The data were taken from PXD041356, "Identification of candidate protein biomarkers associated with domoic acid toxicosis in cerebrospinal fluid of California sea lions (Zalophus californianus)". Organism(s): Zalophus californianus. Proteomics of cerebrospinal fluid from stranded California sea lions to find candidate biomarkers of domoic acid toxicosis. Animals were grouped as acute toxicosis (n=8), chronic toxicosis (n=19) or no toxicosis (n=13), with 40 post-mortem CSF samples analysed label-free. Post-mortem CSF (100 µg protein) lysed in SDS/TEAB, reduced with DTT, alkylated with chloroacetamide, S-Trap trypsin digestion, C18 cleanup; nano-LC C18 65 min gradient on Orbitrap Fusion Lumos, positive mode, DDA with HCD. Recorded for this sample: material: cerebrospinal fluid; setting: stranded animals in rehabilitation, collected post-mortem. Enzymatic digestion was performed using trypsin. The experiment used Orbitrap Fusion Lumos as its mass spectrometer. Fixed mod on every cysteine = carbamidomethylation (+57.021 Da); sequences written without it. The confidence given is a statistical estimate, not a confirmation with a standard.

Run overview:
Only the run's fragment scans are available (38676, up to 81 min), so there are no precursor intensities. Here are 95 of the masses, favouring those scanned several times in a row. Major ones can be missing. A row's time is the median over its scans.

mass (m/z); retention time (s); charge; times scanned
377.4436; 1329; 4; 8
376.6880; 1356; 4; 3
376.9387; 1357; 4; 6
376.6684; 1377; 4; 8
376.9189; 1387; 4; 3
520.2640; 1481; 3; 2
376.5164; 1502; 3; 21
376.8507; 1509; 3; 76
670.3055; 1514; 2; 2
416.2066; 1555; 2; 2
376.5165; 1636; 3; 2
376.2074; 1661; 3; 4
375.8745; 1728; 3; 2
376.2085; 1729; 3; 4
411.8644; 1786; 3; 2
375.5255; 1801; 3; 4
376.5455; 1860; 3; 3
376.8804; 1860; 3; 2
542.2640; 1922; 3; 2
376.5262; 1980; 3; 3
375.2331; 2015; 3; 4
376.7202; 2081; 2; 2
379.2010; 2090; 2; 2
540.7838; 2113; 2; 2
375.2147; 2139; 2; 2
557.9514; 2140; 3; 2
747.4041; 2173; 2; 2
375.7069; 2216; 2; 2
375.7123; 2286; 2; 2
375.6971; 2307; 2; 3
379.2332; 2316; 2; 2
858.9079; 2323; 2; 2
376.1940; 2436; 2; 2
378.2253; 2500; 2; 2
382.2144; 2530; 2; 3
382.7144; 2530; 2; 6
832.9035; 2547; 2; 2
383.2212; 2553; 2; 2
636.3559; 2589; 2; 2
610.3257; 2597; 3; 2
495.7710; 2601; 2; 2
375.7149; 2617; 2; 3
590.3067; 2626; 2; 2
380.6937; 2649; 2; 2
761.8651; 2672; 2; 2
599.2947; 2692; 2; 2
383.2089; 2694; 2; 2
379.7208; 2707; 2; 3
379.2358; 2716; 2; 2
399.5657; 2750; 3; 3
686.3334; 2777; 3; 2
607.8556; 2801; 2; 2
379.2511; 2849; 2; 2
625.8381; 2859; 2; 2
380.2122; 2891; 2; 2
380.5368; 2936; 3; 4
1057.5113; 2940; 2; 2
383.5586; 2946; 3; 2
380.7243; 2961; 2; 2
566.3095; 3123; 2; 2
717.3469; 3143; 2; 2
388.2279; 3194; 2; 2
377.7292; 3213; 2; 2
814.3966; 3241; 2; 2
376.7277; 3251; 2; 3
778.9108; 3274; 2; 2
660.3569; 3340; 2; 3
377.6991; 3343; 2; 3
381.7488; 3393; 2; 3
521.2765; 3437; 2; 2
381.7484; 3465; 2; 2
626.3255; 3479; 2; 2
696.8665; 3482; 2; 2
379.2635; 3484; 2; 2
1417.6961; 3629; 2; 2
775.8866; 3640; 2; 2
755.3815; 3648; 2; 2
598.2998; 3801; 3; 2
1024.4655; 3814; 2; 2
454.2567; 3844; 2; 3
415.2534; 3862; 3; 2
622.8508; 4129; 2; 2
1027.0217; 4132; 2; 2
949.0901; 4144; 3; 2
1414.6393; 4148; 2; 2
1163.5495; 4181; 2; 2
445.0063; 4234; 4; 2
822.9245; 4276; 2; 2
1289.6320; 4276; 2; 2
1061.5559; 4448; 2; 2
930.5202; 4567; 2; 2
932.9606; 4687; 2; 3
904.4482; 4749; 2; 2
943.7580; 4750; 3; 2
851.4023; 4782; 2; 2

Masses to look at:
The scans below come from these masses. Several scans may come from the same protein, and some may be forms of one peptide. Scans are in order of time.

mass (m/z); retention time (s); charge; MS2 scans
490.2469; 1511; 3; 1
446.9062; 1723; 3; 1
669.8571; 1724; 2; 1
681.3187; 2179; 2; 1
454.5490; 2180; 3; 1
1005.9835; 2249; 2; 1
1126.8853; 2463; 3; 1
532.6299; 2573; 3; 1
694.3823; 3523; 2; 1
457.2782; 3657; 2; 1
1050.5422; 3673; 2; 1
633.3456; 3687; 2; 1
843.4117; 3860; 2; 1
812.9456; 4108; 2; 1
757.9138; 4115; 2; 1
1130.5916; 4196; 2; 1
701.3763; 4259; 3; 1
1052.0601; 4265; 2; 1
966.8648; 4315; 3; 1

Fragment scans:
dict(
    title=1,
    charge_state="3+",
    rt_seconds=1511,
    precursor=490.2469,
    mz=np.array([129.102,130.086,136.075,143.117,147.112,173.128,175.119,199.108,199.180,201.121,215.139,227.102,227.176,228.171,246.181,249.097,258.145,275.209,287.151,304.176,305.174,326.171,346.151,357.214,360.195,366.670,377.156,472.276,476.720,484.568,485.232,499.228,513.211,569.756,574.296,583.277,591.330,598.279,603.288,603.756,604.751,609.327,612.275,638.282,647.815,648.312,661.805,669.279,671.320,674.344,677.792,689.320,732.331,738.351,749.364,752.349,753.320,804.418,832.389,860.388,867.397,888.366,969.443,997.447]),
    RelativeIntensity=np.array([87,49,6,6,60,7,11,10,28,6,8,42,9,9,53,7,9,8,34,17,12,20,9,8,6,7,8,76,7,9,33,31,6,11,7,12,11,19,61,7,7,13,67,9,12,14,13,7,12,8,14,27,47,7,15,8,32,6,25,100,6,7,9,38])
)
Hits:
  FRPSDEQHPEVK	very high
Peak assignments: 129.102 is y1-18 | 130.086 is y1-17 | 147.112 is y1 | 199.108 is internal PE-28 | 227.102 is internal PE | 228.171 is y2-18 | 246.181 is y2 | 287.151 is b2-17 | 304.176 is b2 | 305.174 is y5^2 | 326.171 is internal PEV | 357.214 is y3-18 | 360.195 is y6-18^2 | 366.670 is b6^2 | 472.276 is y4 | 484.568 is precursor-17^3 | 499.228 is b8^2 | 583.277 is y10^2 | 591.330 is y5-18 | 603.288 is b5 | 603.756 is b10-17^2 | 612.275 is b10^2 | 661.805 is b11^2 | 732.331 is b6 | 832.389 is a7 | 860.388 is b7 | 997.447 is b8

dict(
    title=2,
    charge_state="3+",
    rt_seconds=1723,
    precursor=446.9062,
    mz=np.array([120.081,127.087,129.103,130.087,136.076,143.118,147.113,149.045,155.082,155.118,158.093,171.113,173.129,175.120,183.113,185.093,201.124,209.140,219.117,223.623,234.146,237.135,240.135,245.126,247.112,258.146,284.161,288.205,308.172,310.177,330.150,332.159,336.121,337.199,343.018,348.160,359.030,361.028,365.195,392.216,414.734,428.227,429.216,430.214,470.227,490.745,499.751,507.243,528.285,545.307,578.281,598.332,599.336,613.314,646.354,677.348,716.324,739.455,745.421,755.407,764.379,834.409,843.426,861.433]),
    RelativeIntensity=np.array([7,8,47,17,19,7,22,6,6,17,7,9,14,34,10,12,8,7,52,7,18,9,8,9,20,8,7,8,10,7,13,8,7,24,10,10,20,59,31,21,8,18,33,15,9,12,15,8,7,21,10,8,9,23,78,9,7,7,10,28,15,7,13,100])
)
Hits:
  LGAVHPSVADSASK	very high
Peak assignments: 129.103 is y1-18 | 130.087 is y1-17 | 143.118 is a2 | 147.113 is y1 | 171.113 is b2 | 234.146 is y2 | 240.135 is internal SVA-18 | 258.146 is internal SVA | 284.161 is internal PSV | 308.172 is internal AVH | 365.195 is internal GAVH | 392.216 is y4 | 470.227 is internal PSVAD | 490.745 is y10-18^2 | 499.751 is y10^2 | 507.243 is y5 | 578.281 is y6 | 613.314 is y13^2 | 677.348 is y7 | 764.379 is y8 | 843.426 is y9-18 | 861.433 is y9

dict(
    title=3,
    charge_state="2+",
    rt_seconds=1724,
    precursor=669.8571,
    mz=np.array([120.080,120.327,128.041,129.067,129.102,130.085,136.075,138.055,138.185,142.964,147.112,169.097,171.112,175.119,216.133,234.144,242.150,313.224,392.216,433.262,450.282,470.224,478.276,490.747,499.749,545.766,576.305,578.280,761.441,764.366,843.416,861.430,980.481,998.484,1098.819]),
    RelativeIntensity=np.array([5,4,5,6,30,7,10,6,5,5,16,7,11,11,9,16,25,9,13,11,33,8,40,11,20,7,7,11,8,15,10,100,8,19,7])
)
Same neutral mass as scan 2, in a different charge state and at about the same time. Shared peaks include that scan's b2, y1, y2, y4, y6, y8, y9 and y10^2.
Hits:
  LGAVHPSVADSASK	very high
Peak assignments: 129.067 is internal GA | 129.102 is y1-18 | 130.085 is y1-17 | 147.112 is y1 | 171.112 is b2 | 216.133 is y2-18 | 234.144 is y2 | 242.150 is b3 | 392.216 is y4 | 450.282 is a5 | 470.224 is internal PSVAD | 478.276 is b5 | 490.747 is y10-18^2 | 499.749 is y10^2 | 578.280 is y6 | 761.441 is b8 | 764.366 is y8 | 843.416 is y9-18 | 861.430 is y9 | 980.481 is y10-18 | 998.484 is y10

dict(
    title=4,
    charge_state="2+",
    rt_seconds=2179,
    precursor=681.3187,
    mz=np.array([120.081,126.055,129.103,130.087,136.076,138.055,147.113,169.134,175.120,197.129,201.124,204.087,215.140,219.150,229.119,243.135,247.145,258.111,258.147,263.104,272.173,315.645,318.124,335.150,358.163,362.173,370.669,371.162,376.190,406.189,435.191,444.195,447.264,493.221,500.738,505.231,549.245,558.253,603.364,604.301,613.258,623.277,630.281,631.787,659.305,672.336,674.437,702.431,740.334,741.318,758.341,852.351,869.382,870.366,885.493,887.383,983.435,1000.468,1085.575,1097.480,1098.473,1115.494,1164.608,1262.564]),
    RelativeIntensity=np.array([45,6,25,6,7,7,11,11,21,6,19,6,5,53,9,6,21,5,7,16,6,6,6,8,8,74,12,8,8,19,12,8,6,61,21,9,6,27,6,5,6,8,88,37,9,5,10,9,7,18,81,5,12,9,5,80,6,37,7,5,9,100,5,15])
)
Hits:
  VFDLEQHSACR	very high
Peak assignments: 120.081 is immonium F | 175.120 is y1 | 201.124 is internal DL-28 | 215.140 is internal LE-28 | 219.150 is a2 | 229.119 is internal DL | 243.135 is internal LE | 247.145 is b2 | 258.111 is internal EQ | 263.104 is internal FD | 315.645 is y5^2 | 318.124 is y2-17 | 335.150 is y2 | 358.163 is internal DLE | 362.173 is b3 | 370.669 is y6-18^2 | 371.162 is y6-17^2 | 376.190 is internal FDL | 406.189 is y3 | 435.191 is y7-18^2 | 444.195 is y7^2 | 493.221 is y4 | 500.738 is y8^2 | 505.231 is internal FDLE | 549.245 is y9-18^2 | 558.253 is y9^2 | 604.301 is b5 | 613.258 is y5-17 | 623.277 is y10-17^2 | 630.281 is y5 | 631.787 is y10^2 | 740.334 is y6-18 | 741.318 is y6-17 | 758.341 is y6 | 887.383 is y7 | 983.435 is y8-17 | 1000.468 is y8 | 1097.480 is y9-18 | 1098.473 is y9-17 | 1115.494 is y9 | 1262.564 is y10

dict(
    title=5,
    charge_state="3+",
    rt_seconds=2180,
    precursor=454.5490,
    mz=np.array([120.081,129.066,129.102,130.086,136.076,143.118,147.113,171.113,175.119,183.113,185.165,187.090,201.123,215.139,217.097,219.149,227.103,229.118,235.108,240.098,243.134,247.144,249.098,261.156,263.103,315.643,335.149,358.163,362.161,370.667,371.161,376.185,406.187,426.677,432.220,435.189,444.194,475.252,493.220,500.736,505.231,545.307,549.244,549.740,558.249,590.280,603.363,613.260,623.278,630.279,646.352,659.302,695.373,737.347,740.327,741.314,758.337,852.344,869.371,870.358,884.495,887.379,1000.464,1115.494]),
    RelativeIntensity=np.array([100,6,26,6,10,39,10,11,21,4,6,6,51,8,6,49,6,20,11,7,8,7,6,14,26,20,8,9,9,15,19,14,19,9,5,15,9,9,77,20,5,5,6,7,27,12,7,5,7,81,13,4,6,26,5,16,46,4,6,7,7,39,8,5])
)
Same neutral mass as scan 4, at another charge and at about the same time. The peaks in common include scan 4's y5^2, y6, y7, y7^2, y8, y8^2, y9 and y9^2.
Hits:
  VFDLEQHSACR	very high
Peak assignments: 120.081 is immonium F | 175.119 is y1 | 201.123 is internal DL-28 | 215.139 is internal LE-28 | 219.149 is a2 | 229.118 is internal DL | 235.108 is internal FD-28 | 243.134 is internal LE | 247.144 is b2 | 263.103 is internal FD | 315.643 is y5^2 | 335.149 is y2 | 358.163 is internal DLE | 370.667 is y6-18^2 | 371.161 is y6-17^2 | 376.185 is internal FDL | 406.187 is y3 | 435.189 is y7-18^2 | 444.194 is y7^2 | 475.252 is b4 | 493.220 is y4 | 500.736 is y8^2 | 505.231 is internal FDLE | 549.244 is y9-18^2 | 549.740 is y9-17^2 | 558.249 is y9^2 | 630.279 is y5 | 740.327 is y6-18 | 741.314 is y6-17 | 758.337 is y6 | 869.371 is y7-18 | 870.358 is y7-17 | 887.379 is y7 | 1000.464 is y8 | 1115.494 is y9

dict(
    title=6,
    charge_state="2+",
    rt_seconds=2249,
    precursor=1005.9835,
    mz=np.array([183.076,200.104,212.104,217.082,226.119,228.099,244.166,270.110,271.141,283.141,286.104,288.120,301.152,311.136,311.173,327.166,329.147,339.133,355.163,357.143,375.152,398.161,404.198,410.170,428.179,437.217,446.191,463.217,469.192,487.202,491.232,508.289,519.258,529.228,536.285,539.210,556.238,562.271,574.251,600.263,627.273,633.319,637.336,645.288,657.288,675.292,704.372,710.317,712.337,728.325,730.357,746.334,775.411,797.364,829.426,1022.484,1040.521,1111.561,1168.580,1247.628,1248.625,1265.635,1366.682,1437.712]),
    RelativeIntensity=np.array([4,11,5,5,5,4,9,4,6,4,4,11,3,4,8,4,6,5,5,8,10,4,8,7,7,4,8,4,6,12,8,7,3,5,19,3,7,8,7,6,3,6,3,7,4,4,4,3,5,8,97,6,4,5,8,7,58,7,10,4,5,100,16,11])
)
Hits:
  ASSEAQATPGAPNVPAASCPK	very high
Peak assignments: 200.104 is internal AQ | 212.104 is internal PN | 217.082 is internal SE | 226.119 is internal PGA | 228.099 is b3-18 | 244.166 is y2 | 270.110 is internal SEA-18 | 271.141 is internal AQA | 283.141 is internal APN | 288.120 is internal SEA | 301.152 is internal QAT | 311.136 is internal EAQ-18 | 311.173 is internal PNV | 327.166 is internal ATPG | 329.147 is internal EAQ | 357.143 is b4-18 | 375.152 is b4 | 404.198 is y3 | 428.179 is b5-18 | 437.217 is internal PGAPN | 446.191 is b5 | 487.202 is internal PAASC | 491.232 is y4 | 536.285 is internal PGAPNV | 556.238 is b6-18 | 562.271 is y5 | 574.251 is b6 | 627.273 is b7-18 | 633.319 is y13^2 | 645.288 is b7 | 728.325 is b8-18 | 730.357 is y7 | 746.334 is b8 | 829.426 is y8 | 1040.521 is y10 | 1111.561 is y11 | 1168.580 is y12 | 1247.628 is y13-18 | 1248.625 is y13-18+i | 1265.635 is y13 | 1366.682 is y14 | 1437.712 is y15

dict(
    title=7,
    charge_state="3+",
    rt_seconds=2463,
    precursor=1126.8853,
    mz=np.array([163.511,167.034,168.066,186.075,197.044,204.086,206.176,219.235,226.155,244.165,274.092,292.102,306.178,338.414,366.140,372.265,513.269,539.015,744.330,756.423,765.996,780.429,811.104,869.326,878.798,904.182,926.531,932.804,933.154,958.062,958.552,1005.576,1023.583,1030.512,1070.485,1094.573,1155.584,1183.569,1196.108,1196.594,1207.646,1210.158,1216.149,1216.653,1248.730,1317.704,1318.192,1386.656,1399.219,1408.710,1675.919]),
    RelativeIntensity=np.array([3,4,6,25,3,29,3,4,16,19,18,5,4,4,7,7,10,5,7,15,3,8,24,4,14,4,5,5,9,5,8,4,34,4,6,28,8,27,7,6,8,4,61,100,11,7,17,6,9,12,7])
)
Hits: unidentified

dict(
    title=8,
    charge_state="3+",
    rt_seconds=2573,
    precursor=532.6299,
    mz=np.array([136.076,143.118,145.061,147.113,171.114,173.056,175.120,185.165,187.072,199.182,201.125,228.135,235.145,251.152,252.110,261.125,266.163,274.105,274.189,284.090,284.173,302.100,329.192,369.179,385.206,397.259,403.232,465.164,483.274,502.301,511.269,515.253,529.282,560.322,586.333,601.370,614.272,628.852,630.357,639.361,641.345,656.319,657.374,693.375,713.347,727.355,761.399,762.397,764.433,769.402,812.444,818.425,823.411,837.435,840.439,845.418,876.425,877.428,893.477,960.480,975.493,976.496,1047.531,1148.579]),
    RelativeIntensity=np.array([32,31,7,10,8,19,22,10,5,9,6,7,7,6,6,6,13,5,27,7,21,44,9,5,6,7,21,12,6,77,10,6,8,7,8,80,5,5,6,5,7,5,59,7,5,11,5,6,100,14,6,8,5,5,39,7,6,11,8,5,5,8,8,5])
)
Hits:
  LLNHYQAVPYLHK	very high
Peak assignments: 136.076 is immonium Y | 147.113 is y1 | 199.182 is a2 | 266.163 is y2-18 | 284.173 is y2 | 329.192 is y5^2 | 385.206 is b6^2 | 397.259 is y3 | 511.269 is internal PYLH | 560.322 is y4 | 641.345 is b5 | 657.374 is y5 | 769.402 is b6 | 812.444 is a7 | 823.411 is b7-17 | 840.439 is b7
Probably mixed in: DGEYVVEVR [z=2] - 173.056 is b2 | 175.120 is y1 | 274.189 is y2 | 302.100 is b3 | 403.232 is y3 | 465.164 is b4 | 502.301 is y4 | 601.370 is y5 | 764.433 is y6 | 893.477 is y7

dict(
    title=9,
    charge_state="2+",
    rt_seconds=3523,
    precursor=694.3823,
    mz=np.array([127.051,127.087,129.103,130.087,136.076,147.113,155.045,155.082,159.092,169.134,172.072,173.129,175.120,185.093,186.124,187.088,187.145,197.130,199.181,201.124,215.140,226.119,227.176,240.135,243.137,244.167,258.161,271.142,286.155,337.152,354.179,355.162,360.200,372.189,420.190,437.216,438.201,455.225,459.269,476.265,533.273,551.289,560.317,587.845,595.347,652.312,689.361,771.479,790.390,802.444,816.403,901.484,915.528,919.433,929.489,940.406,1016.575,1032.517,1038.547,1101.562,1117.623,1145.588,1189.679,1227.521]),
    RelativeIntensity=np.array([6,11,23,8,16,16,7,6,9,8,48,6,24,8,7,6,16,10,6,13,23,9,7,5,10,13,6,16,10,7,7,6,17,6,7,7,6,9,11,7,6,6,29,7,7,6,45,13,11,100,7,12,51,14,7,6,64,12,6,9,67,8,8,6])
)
Hits:
  GNVTTILETVGQR	very high
Peak assignments: 155.045 is b2-17 | 172.072 is b2 | 173.129 is internal VT-28 | 175.120 is y1 | 187.145 is internal TI-28 | 197.130 is internal TI-18 | 199.181 is internal IL-28 | 201.124 is internal VT | 215.140 is internal TI | 227.176 is internal IL | 243.137 is internal LE | 271.142 is b3 | 286.155 is y2-17 | 354.179 is b4-18 | 355.162 is b4-17 | 360.200 is y3 | 372.189 is b4 | 455.225 is b5-18 | 459.269 is y4 | 560.317 is y5 | 689.361 is y6 | 802.444 is y7 | 915.528 is y8 | 929.489 is b9 | 1016.575 is y9 | 1117.623 is y10

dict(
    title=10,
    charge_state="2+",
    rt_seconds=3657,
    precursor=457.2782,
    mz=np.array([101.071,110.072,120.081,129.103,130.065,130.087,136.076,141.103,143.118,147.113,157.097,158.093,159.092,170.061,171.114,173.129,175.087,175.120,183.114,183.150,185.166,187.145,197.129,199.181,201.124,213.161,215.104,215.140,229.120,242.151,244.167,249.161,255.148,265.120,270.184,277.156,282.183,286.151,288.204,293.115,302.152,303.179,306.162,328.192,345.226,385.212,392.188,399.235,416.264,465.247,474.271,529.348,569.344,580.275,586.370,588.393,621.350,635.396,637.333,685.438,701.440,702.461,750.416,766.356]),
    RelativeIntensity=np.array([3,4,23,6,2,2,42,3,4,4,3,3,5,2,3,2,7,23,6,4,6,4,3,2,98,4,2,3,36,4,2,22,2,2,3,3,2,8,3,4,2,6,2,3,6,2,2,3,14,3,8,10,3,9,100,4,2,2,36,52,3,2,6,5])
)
Hits:
  DLVGLLQR	very high
Peak assignments: 101.071 is immonium Q | 129.103 is internal VG-28 | 143.118 is internal GL-28 | 157.097 is internal VG | 158.093 is y1-17 | 171.114 is internal GL | 175.120 is y1 | 185.166 is internal LV-28 | 201.124 is a2 | 213.161 is internal LV | 229.120 is b2 | 242.151 is internal LQ | 270.184 is internal LVG | 286.151 is y2-17 | 303.179 is y2 | 328.192 is b3 | 385.212 is b4 | 399.235 is y3-17 | 416.264 is y3 | 529.348 is y4 | 569.344 is y5-17 | 586.370 is y5 | 685.438 is y6

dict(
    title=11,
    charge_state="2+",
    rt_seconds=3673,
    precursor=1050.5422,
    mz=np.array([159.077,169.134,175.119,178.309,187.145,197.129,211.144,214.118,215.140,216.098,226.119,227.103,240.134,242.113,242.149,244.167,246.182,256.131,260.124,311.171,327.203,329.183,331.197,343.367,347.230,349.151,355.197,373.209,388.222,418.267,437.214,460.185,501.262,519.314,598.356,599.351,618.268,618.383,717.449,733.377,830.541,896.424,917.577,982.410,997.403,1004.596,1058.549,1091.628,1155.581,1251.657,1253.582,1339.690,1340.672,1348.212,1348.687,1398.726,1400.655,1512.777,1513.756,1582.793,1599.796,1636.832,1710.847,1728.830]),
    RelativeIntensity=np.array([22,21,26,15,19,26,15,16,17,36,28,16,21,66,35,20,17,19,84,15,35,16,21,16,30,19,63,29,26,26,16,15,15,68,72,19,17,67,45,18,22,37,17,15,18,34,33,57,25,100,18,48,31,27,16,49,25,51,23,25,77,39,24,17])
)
Hits:
  TGTLQSNFCSSSLVVTATVK	very high
Peak assignments: 159.077 is b2 | 187.145 is internal TL-28 | 197.129 is internal TL-18 | 215.140 is internal TL | 216.098 is internal QS | 242.113 is b3-18 | 242.149 is internal LQ | 246.182 is y2 | 260.124 is b3 | 311.171 is internal LQS-18 | 329.183 is internal LQS | 347.230 is y3 | 349.151 is internal SNF | 355.197 is b4-18 | 373.209 is b4 | 418.267 is y4 | 501.262 is b5 | 519.314 is y5 | 618.383 is y6 | 717.449 is y7 | 830.541 is y8 | 917.577 is y9 | 1004.596 is y10 | 1091.628 is y11 | 1251.657 is y12 | 1398.726 is y13 | 1512.777 is y14 | 1582.793 is y15-17 | 1599.796 is y15 | 1710.847 is y16-17

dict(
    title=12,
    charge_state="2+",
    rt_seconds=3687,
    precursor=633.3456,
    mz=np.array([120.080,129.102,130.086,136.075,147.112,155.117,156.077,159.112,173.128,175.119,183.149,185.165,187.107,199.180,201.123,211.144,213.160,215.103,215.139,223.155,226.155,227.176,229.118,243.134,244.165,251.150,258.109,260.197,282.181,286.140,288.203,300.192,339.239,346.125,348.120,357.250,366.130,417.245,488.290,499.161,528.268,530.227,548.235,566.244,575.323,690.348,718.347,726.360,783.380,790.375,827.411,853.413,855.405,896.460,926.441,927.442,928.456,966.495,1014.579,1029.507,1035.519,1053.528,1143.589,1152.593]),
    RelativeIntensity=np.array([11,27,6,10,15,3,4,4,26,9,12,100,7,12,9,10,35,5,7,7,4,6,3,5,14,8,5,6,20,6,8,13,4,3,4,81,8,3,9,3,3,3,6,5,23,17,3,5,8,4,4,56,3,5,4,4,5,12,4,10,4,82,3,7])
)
Hits:
  LVSIYDSMPLK	very high
Peak assignments: 129.102 is y1-18 | 130.086 is y1-17 | 136.075 is immonium Y | 147.112 is y1 | 159.112 is internal VS-28 | 173.128 is internal SI-28 | 183.149 is internal PL-28 | 185.165 is a2 | 187.107 is internal VS | 201.123 is internal SI | 211.144 is internal PL | 213.160 is b2 | 260.197 is y2 | 282.181 is b3-18 | 300.192 is b3 | 339.239 is y3-18 | 348.120 is internal YDS-18 | 357.250 is y3 | 366.130 is internal YDS | 488.290 is y4 | 575.323 is y5 | 690.348 is y6 | 853.413 is y7 | 966.495 is y8 | 1035.519 is y9-18 | 1053.528 is y9 | 1152.593 is y10
Probably mixed in: IIEIVDAITTTAQSHQR [z=3] - 175.119 is y1 | 227.176 is b2 | 726.360 is y6 | 827.411 is y7 | 928.456 is y8 | 1029.507 is y9

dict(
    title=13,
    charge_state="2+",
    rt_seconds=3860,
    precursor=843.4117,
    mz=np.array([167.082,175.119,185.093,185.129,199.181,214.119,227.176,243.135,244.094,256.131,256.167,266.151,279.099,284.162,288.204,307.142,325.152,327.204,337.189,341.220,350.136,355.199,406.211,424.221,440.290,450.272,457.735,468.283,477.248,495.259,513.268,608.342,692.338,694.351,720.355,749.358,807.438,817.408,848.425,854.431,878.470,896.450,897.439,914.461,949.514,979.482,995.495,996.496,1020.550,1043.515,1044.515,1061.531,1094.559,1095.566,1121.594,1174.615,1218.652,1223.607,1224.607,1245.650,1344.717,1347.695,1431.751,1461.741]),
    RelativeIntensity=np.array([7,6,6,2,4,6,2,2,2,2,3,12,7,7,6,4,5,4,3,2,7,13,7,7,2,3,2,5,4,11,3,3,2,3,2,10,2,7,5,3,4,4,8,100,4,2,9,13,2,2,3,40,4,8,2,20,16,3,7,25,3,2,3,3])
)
Hits:
  YDALEVFVGSGTSGQR	high
Peak assignments: 175.119 is y1 | 279.099 is b2 | 350.136 is b3 | 692.338 is y7 | 749.358 is y8 | 848.425 is y9 | 995.495 is y10 | 1094.559 is y11 | 1223.607 is y12

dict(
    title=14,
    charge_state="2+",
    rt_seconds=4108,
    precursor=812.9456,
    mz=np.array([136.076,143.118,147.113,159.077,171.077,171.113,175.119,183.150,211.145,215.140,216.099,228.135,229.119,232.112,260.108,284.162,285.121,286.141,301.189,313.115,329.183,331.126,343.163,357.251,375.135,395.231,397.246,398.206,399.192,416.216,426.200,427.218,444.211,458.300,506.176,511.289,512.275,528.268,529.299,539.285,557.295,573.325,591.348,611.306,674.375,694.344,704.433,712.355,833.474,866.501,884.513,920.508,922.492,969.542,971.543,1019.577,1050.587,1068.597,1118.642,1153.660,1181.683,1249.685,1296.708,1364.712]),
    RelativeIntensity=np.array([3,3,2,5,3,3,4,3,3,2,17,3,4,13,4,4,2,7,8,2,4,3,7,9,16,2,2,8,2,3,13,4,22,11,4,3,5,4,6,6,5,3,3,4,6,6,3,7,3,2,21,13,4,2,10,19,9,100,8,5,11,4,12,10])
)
Hits:
  TGGLDLPSPLTDTPLK	very high
Peak assignments: 143.118 is internal GL-28 | 147.113 is y1 | 159.077 is b2 | 171.113 is internal GL | 183.150 is internal LP-28 | 211.145 is internal LP | 215.140 is internal LT | 216.099 is b3 | 228.135 is internal GGL | 229.119 is internal LD | 286.141 is internal GLD | 301.189 is a4 | 329.183 is b4 | 343.163 is internal GGLD | 357.251 is y3 | 395.231 is internal LPSP | 416.216 is a5 | 426.200 is b5-18 | 427.218 is internal PLTD | 444.211 is b5 | 458.300 is y4 | 528.268 is internal PLTDT | 529.299 is a6 | 539.285 is b6-18 | 557.295 is b6 | 573.325 is y5 | 591.348 is y11^2 | 611.306 is internal PSPLTD | 674.375 is y6 | 866.501 is y8-18 | 884.513 is y8 | 971.543 is y9 | 1050.587 is y10-18 | 1068.597 is y10 | 1181.683 is y11 | 1296.708 is y12

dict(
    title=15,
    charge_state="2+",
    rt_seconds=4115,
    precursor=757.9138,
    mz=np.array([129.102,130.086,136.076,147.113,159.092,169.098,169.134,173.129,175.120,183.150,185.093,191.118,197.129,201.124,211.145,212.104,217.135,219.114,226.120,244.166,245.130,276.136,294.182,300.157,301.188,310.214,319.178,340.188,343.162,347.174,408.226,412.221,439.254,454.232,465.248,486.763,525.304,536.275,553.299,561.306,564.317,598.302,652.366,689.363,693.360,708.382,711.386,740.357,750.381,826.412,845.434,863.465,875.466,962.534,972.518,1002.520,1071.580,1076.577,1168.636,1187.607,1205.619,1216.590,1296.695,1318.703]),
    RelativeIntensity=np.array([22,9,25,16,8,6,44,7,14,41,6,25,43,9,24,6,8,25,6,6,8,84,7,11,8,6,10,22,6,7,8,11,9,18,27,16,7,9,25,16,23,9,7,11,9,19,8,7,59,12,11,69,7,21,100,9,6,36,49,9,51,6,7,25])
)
Hits:
  VPIENVLGEVGGGFK	very high
Peak assignments: 129.102 is y1-18 | 130.086 is y1-17 | 147.113 is y1 | 169.134 is a2 | 183.150 is internal PI-28 | 197.129 is b2 | 211.145 is internal PI | 294.182 is y2 | 300.157 is internal LGE | 310.214 is b3 | 340.188 is internal PIE | 343.162 is internal ENV | 408.226 is y4 | 439.254 is b4 | 454.232 is internal PIEN | 465.248 is y5 | 525.304 is a5 | 536.275 is b5-17 | 553.299 is b5 | 564.317 is y6 | 652.366 is b6 | 693.360 is y7 | 708.382 is y14^2 | 750.381 is y8 | 863.465 is y9 | 962.534 is y10 | 1076.577 is y11 | 1187.607 is y12-18 | 1205.619 is y12 | 1318.703 is y13
Probably mixed in: AFGAPVPSVQWLDK [z=2] - 219.114 is b2 | 276.136 is b3 | 347.174 is b4 | 561.306 is y4 | 689.363 is y5 | 875.466 is y7 | 972.518 is y8 | 1071.580 is y9 | 1168.636 is y10 | 1296.695 is y12

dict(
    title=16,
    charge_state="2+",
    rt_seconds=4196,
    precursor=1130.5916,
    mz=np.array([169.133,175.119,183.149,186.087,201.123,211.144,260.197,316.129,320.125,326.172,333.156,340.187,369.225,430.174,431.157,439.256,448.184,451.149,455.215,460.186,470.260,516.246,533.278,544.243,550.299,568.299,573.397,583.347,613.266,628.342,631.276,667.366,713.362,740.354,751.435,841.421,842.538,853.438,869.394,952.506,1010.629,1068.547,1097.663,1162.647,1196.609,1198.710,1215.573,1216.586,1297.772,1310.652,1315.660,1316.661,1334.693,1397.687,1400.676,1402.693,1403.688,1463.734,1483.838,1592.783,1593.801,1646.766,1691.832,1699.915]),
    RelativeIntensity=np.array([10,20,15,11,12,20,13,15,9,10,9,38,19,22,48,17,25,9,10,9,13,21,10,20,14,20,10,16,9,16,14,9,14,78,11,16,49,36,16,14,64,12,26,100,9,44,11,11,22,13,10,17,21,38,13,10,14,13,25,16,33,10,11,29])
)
Hits:
  QGFDISEGEVTSPAPATSLILK	very high
Peak assignments: 186.087 is b2 | 260.197 is y2 | 316.129 is b3-17 | 320.125 is internal GFD | 333.156 is b3 | 430.174 is b4-18 | 431.157 is b4-17 | 448.184 is b4 | 470.260 is internal PATSL | 544.243 is b5-17 | 573.397 is y5 | 583.347 is internal PATSLI | 631.276 is b6-17 | 842.538 is y8 | 1010.629 is y10 | 1097.663 is y11 | 1198.710 is y12 | 1297.772 is y13 | 1483.838 is y15 | 1699.915 is y17
Probably mixed in: IDPLEVEEGDPIVLPCNPPR [z=2] - 175.119 is y1 | 326.172 is b3 | 369.225 is y3 | 439.256 is b4 | 568.299 is b5 | 667.366 is b6 | 740.354 is y6 | 853.438 is y7 | 952.506 is y8 | 1162.647 is y10 | 1334.693 is y12 | 1463.734 is y13 | 1592.783 is y14

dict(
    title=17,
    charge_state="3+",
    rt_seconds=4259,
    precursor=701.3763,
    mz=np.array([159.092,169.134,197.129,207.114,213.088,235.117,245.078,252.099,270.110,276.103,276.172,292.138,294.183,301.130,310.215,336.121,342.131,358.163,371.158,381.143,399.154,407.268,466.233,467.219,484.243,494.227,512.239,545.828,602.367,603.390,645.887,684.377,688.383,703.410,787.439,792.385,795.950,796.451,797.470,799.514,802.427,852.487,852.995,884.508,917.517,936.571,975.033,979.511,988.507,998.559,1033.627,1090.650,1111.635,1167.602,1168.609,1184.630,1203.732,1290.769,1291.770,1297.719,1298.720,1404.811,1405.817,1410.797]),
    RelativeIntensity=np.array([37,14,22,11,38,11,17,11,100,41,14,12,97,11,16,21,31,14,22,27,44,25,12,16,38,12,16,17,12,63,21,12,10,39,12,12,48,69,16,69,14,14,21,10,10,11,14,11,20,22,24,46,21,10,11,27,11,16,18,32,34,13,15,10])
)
Hits:
  GPDELWNSLGPHPVPVIFK	very high
Peak assignments: 159.092 is immonium W | 169.134 is internal PV-28 | 197.129 is internal PV | 213.088 is internal PD | 245.078 is internal DE | 252.099 is b3-18 | 270.110 is b3 | 276.172 is y2-18 | 294.183 is y2 | 301.130 is internal WN | 310.215 is internal PVI | 342.131 is internal PDE | 358.163 is internal DEL | 371.158 is a4 | 381.143 is b4-18 | 399.154 is b4 | 407.268 is y3 | 484.243 is a5 | 494.227 is b5-18 | 512.239 is b5 | 545.828 is y10^2 | 602.367 is y11^2 | 603.390 is y5 | 645.887 is y12^2 | 787.439 is y14-17^2 | 795.950 is y14^2 | 796.451 is y14^2+i | 799.514 is y7 | 852.487 is y15^2 | 852.995 is y15^2+i | 936.571 is y8 | 1033.627 is y9 | 1090.650 is y10 | 1203.732 is y11 | 1290.769 is y12 | 1291.770 is y12+i | 1404.811 is y13 | 1405.817 is y13+i

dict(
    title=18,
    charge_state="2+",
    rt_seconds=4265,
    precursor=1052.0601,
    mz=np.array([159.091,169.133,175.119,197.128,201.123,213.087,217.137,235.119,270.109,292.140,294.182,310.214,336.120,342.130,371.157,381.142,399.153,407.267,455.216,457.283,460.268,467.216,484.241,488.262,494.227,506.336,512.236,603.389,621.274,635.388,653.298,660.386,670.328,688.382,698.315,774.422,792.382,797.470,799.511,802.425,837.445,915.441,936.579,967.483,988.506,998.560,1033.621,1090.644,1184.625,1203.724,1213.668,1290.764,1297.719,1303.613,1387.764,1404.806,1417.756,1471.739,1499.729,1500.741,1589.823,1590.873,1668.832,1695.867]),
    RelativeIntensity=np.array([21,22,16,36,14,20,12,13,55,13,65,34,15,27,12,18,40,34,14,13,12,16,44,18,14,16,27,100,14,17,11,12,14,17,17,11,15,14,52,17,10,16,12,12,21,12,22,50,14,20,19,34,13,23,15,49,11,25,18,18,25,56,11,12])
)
Hits:
  GPDELWNSLGPHPVPVIFK picked at isotope +1	very high
Peak assignments: 159.091 is immonium W | 169.133 is internal PV-28 | 197.128 is internal PV | 201.123 is internal SL | 213.087 is internal PD | 235.119 is internal PH | 270.109 is b3 | 292.140 is internal GPH | 294.182 is y2 | 310.214 is internal PVI | 342.130 is internal PDE | 371.157 is a4 | 381.142 is b4-18 | 399.153 is b4 | 407.267 is y3 | 455.216 is internal PDEL | 457.283 is internal PVIF | 484.241 is a5 | 494.227 is b5-18 | 506.336 is y4 | 512.236 is b5 | 603.389 is y5 | 698.315 is b6 | 799.511 is y7 | 936.579 is y8 | 1033.621 is y9 | 1090.644 is y10 | 1203.724 is y11 | 1290.764 is y12 | 1303.613 is b12 | 1404.806 is y13 | 1471.739 is a14 | 1499.729 is b14 | 1500.741 is b14+i | 1590.873 is y14 | 1695.867 is b16

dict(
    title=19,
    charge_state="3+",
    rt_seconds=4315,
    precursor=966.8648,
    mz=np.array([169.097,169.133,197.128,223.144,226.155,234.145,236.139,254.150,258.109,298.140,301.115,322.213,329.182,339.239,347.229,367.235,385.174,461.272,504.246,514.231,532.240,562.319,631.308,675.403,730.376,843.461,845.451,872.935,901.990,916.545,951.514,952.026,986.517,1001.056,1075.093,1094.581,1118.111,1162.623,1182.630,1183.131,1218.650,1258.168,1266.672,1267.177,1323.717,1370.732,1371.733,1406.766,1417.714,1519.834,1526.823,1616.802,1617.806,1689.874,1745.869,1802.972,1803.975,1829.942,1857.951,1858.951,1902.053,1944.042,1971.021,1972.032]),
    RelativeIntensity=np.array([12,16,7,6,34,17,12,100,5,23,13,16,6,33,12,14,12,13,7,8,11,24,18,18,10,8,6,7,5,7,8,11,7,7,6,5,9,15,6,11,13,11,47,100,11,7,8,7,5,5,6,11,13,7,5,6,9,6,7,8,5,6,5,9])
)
Hits:
  GPVLPAESFVVLYRPNQDQILTNLSK	very high
Peak assignments: 169.097 is internal PA | 169.133 is internal PV-28 | 197.128 is internal PV | 226.155 is a3 | 234.145 is y2 | 236.139 is b3-18 | 254.150 is b3 | 298.140 is internal PAE | 329.182 is internal LTN | 339.239 is a4 | 347.229 is y3 | 367.235 is b4 | 385.174 is internal PAES | 461.272 is y4 | 532.240 is internal PAESF | 562.319 is y5 | 631.308 is internal PAESFV | 675.403 is y6 | 845.451 is y14^2 | 901.990 is y15^2 | 916.545 is y8 | 1001.056 is y17^2 | 1118.111 is y19^2 | 1182.630 is y20^2 | 1183.131 is y20^2+i | 1258.168 is y22-17^2 | 1266.672 is y22^2 | 1267.177 is y22^2+i | 1370.732 is y12 | 1371.733 is y12+i | 1526.823 is y13 | 1689.874 is y14 | 1802.972 is y15 | 1803.975 is y15+i | 1902.053 is y16

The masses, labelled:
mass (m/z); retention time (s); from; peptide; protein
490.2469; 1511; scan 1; FRPSDEQHPEVK; Phospholysine phosphohistidine inorganic pyrophosphate phosphatase (A0A6J2DBC4)
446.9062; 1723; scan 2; LGAVHPSVADSASK; ACAD9
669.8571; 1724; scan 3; LGAVHPSVADSASK; ACAD9
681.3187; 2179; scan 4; VFDLEQHSACR; PCOLCE
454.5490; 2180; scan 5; VFDLEQHSACR; PCOLCE
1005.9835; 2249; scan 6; ASSEAQATPGAPNVPAASCPK; PCOLCE
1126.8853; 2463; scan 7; unassigned; -
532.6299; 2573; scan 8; LLNHYQAVPYLHK; EXTL2
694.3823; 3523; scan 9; GNVTTILETVGQR; ACAD9
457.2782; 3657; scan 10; DLVGLLQR; Phospholysine phosphohistidine inorganic pyrophosphate phosphatase (A0A6J2DBC4)
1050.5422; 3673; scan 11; TGTLQSNFCSSSLVVTATVK; PCOLCE
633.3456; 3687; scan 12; LVSIYDSMPLK; EXTL2
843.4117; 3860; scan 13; YDALEVFVGSGTSGQR; PCOLCE
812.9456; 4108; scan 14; TGGLDLPSPLTDTPLK; PCOLCE
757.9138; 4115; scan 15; VPIENVLGEVGGGFK; ACAD9
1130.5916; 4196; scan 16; QGFDISEGEVTSPAPATSLILK; Phospholysine phosphohistidine inorganic pyrophosphate phosphatase (A0A6J2DBC4)
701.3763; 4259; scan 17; GPDELWNSLGPHPVPVIFK; EXTL2
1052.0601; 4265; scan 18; GPDELWNSLGPHPVPVIFK picked at isotope +1; EXTL2
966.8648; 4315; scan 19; GPVLPAESFVVLYRPNQDQILTNLSK; PCOLCE

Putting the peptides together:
- Scans 1, 10 and 16: 3 peptides of Phospholysine phosphohistidine inorganic pyrophosphate phosphatase (LOC113923897, A0A6J2DBC4). These scans cover residues 63-92 and 238-249 of its 270 residues.
- Scans 2, 3, 9 and 15: 3 peptides of Complex I assembly factor ACAD9, mitochondrial (ACAD9, A0A6J2CFC1). These scans cover residues 285-299, 463-475 and 492-505 of its 626 residues.
- Scans 4, 5, 6, 11, 13, 14 and 19: 6 peptides of Procollagen C-endopeptidase enhancer 1 (PCOLCE, A0A6J2EF69). These scans cover residues 80-106, 306-326, 331-350, 372-387 and 415-440 of its 455 residues.
- Scans 8, 12, 17 and 18: 3 peptides of Exostosin-like 2 (EXTL2, A0A6J2CHI7). These scans cover residues 82-94, 106-124 and 300-310 of its 330 residues.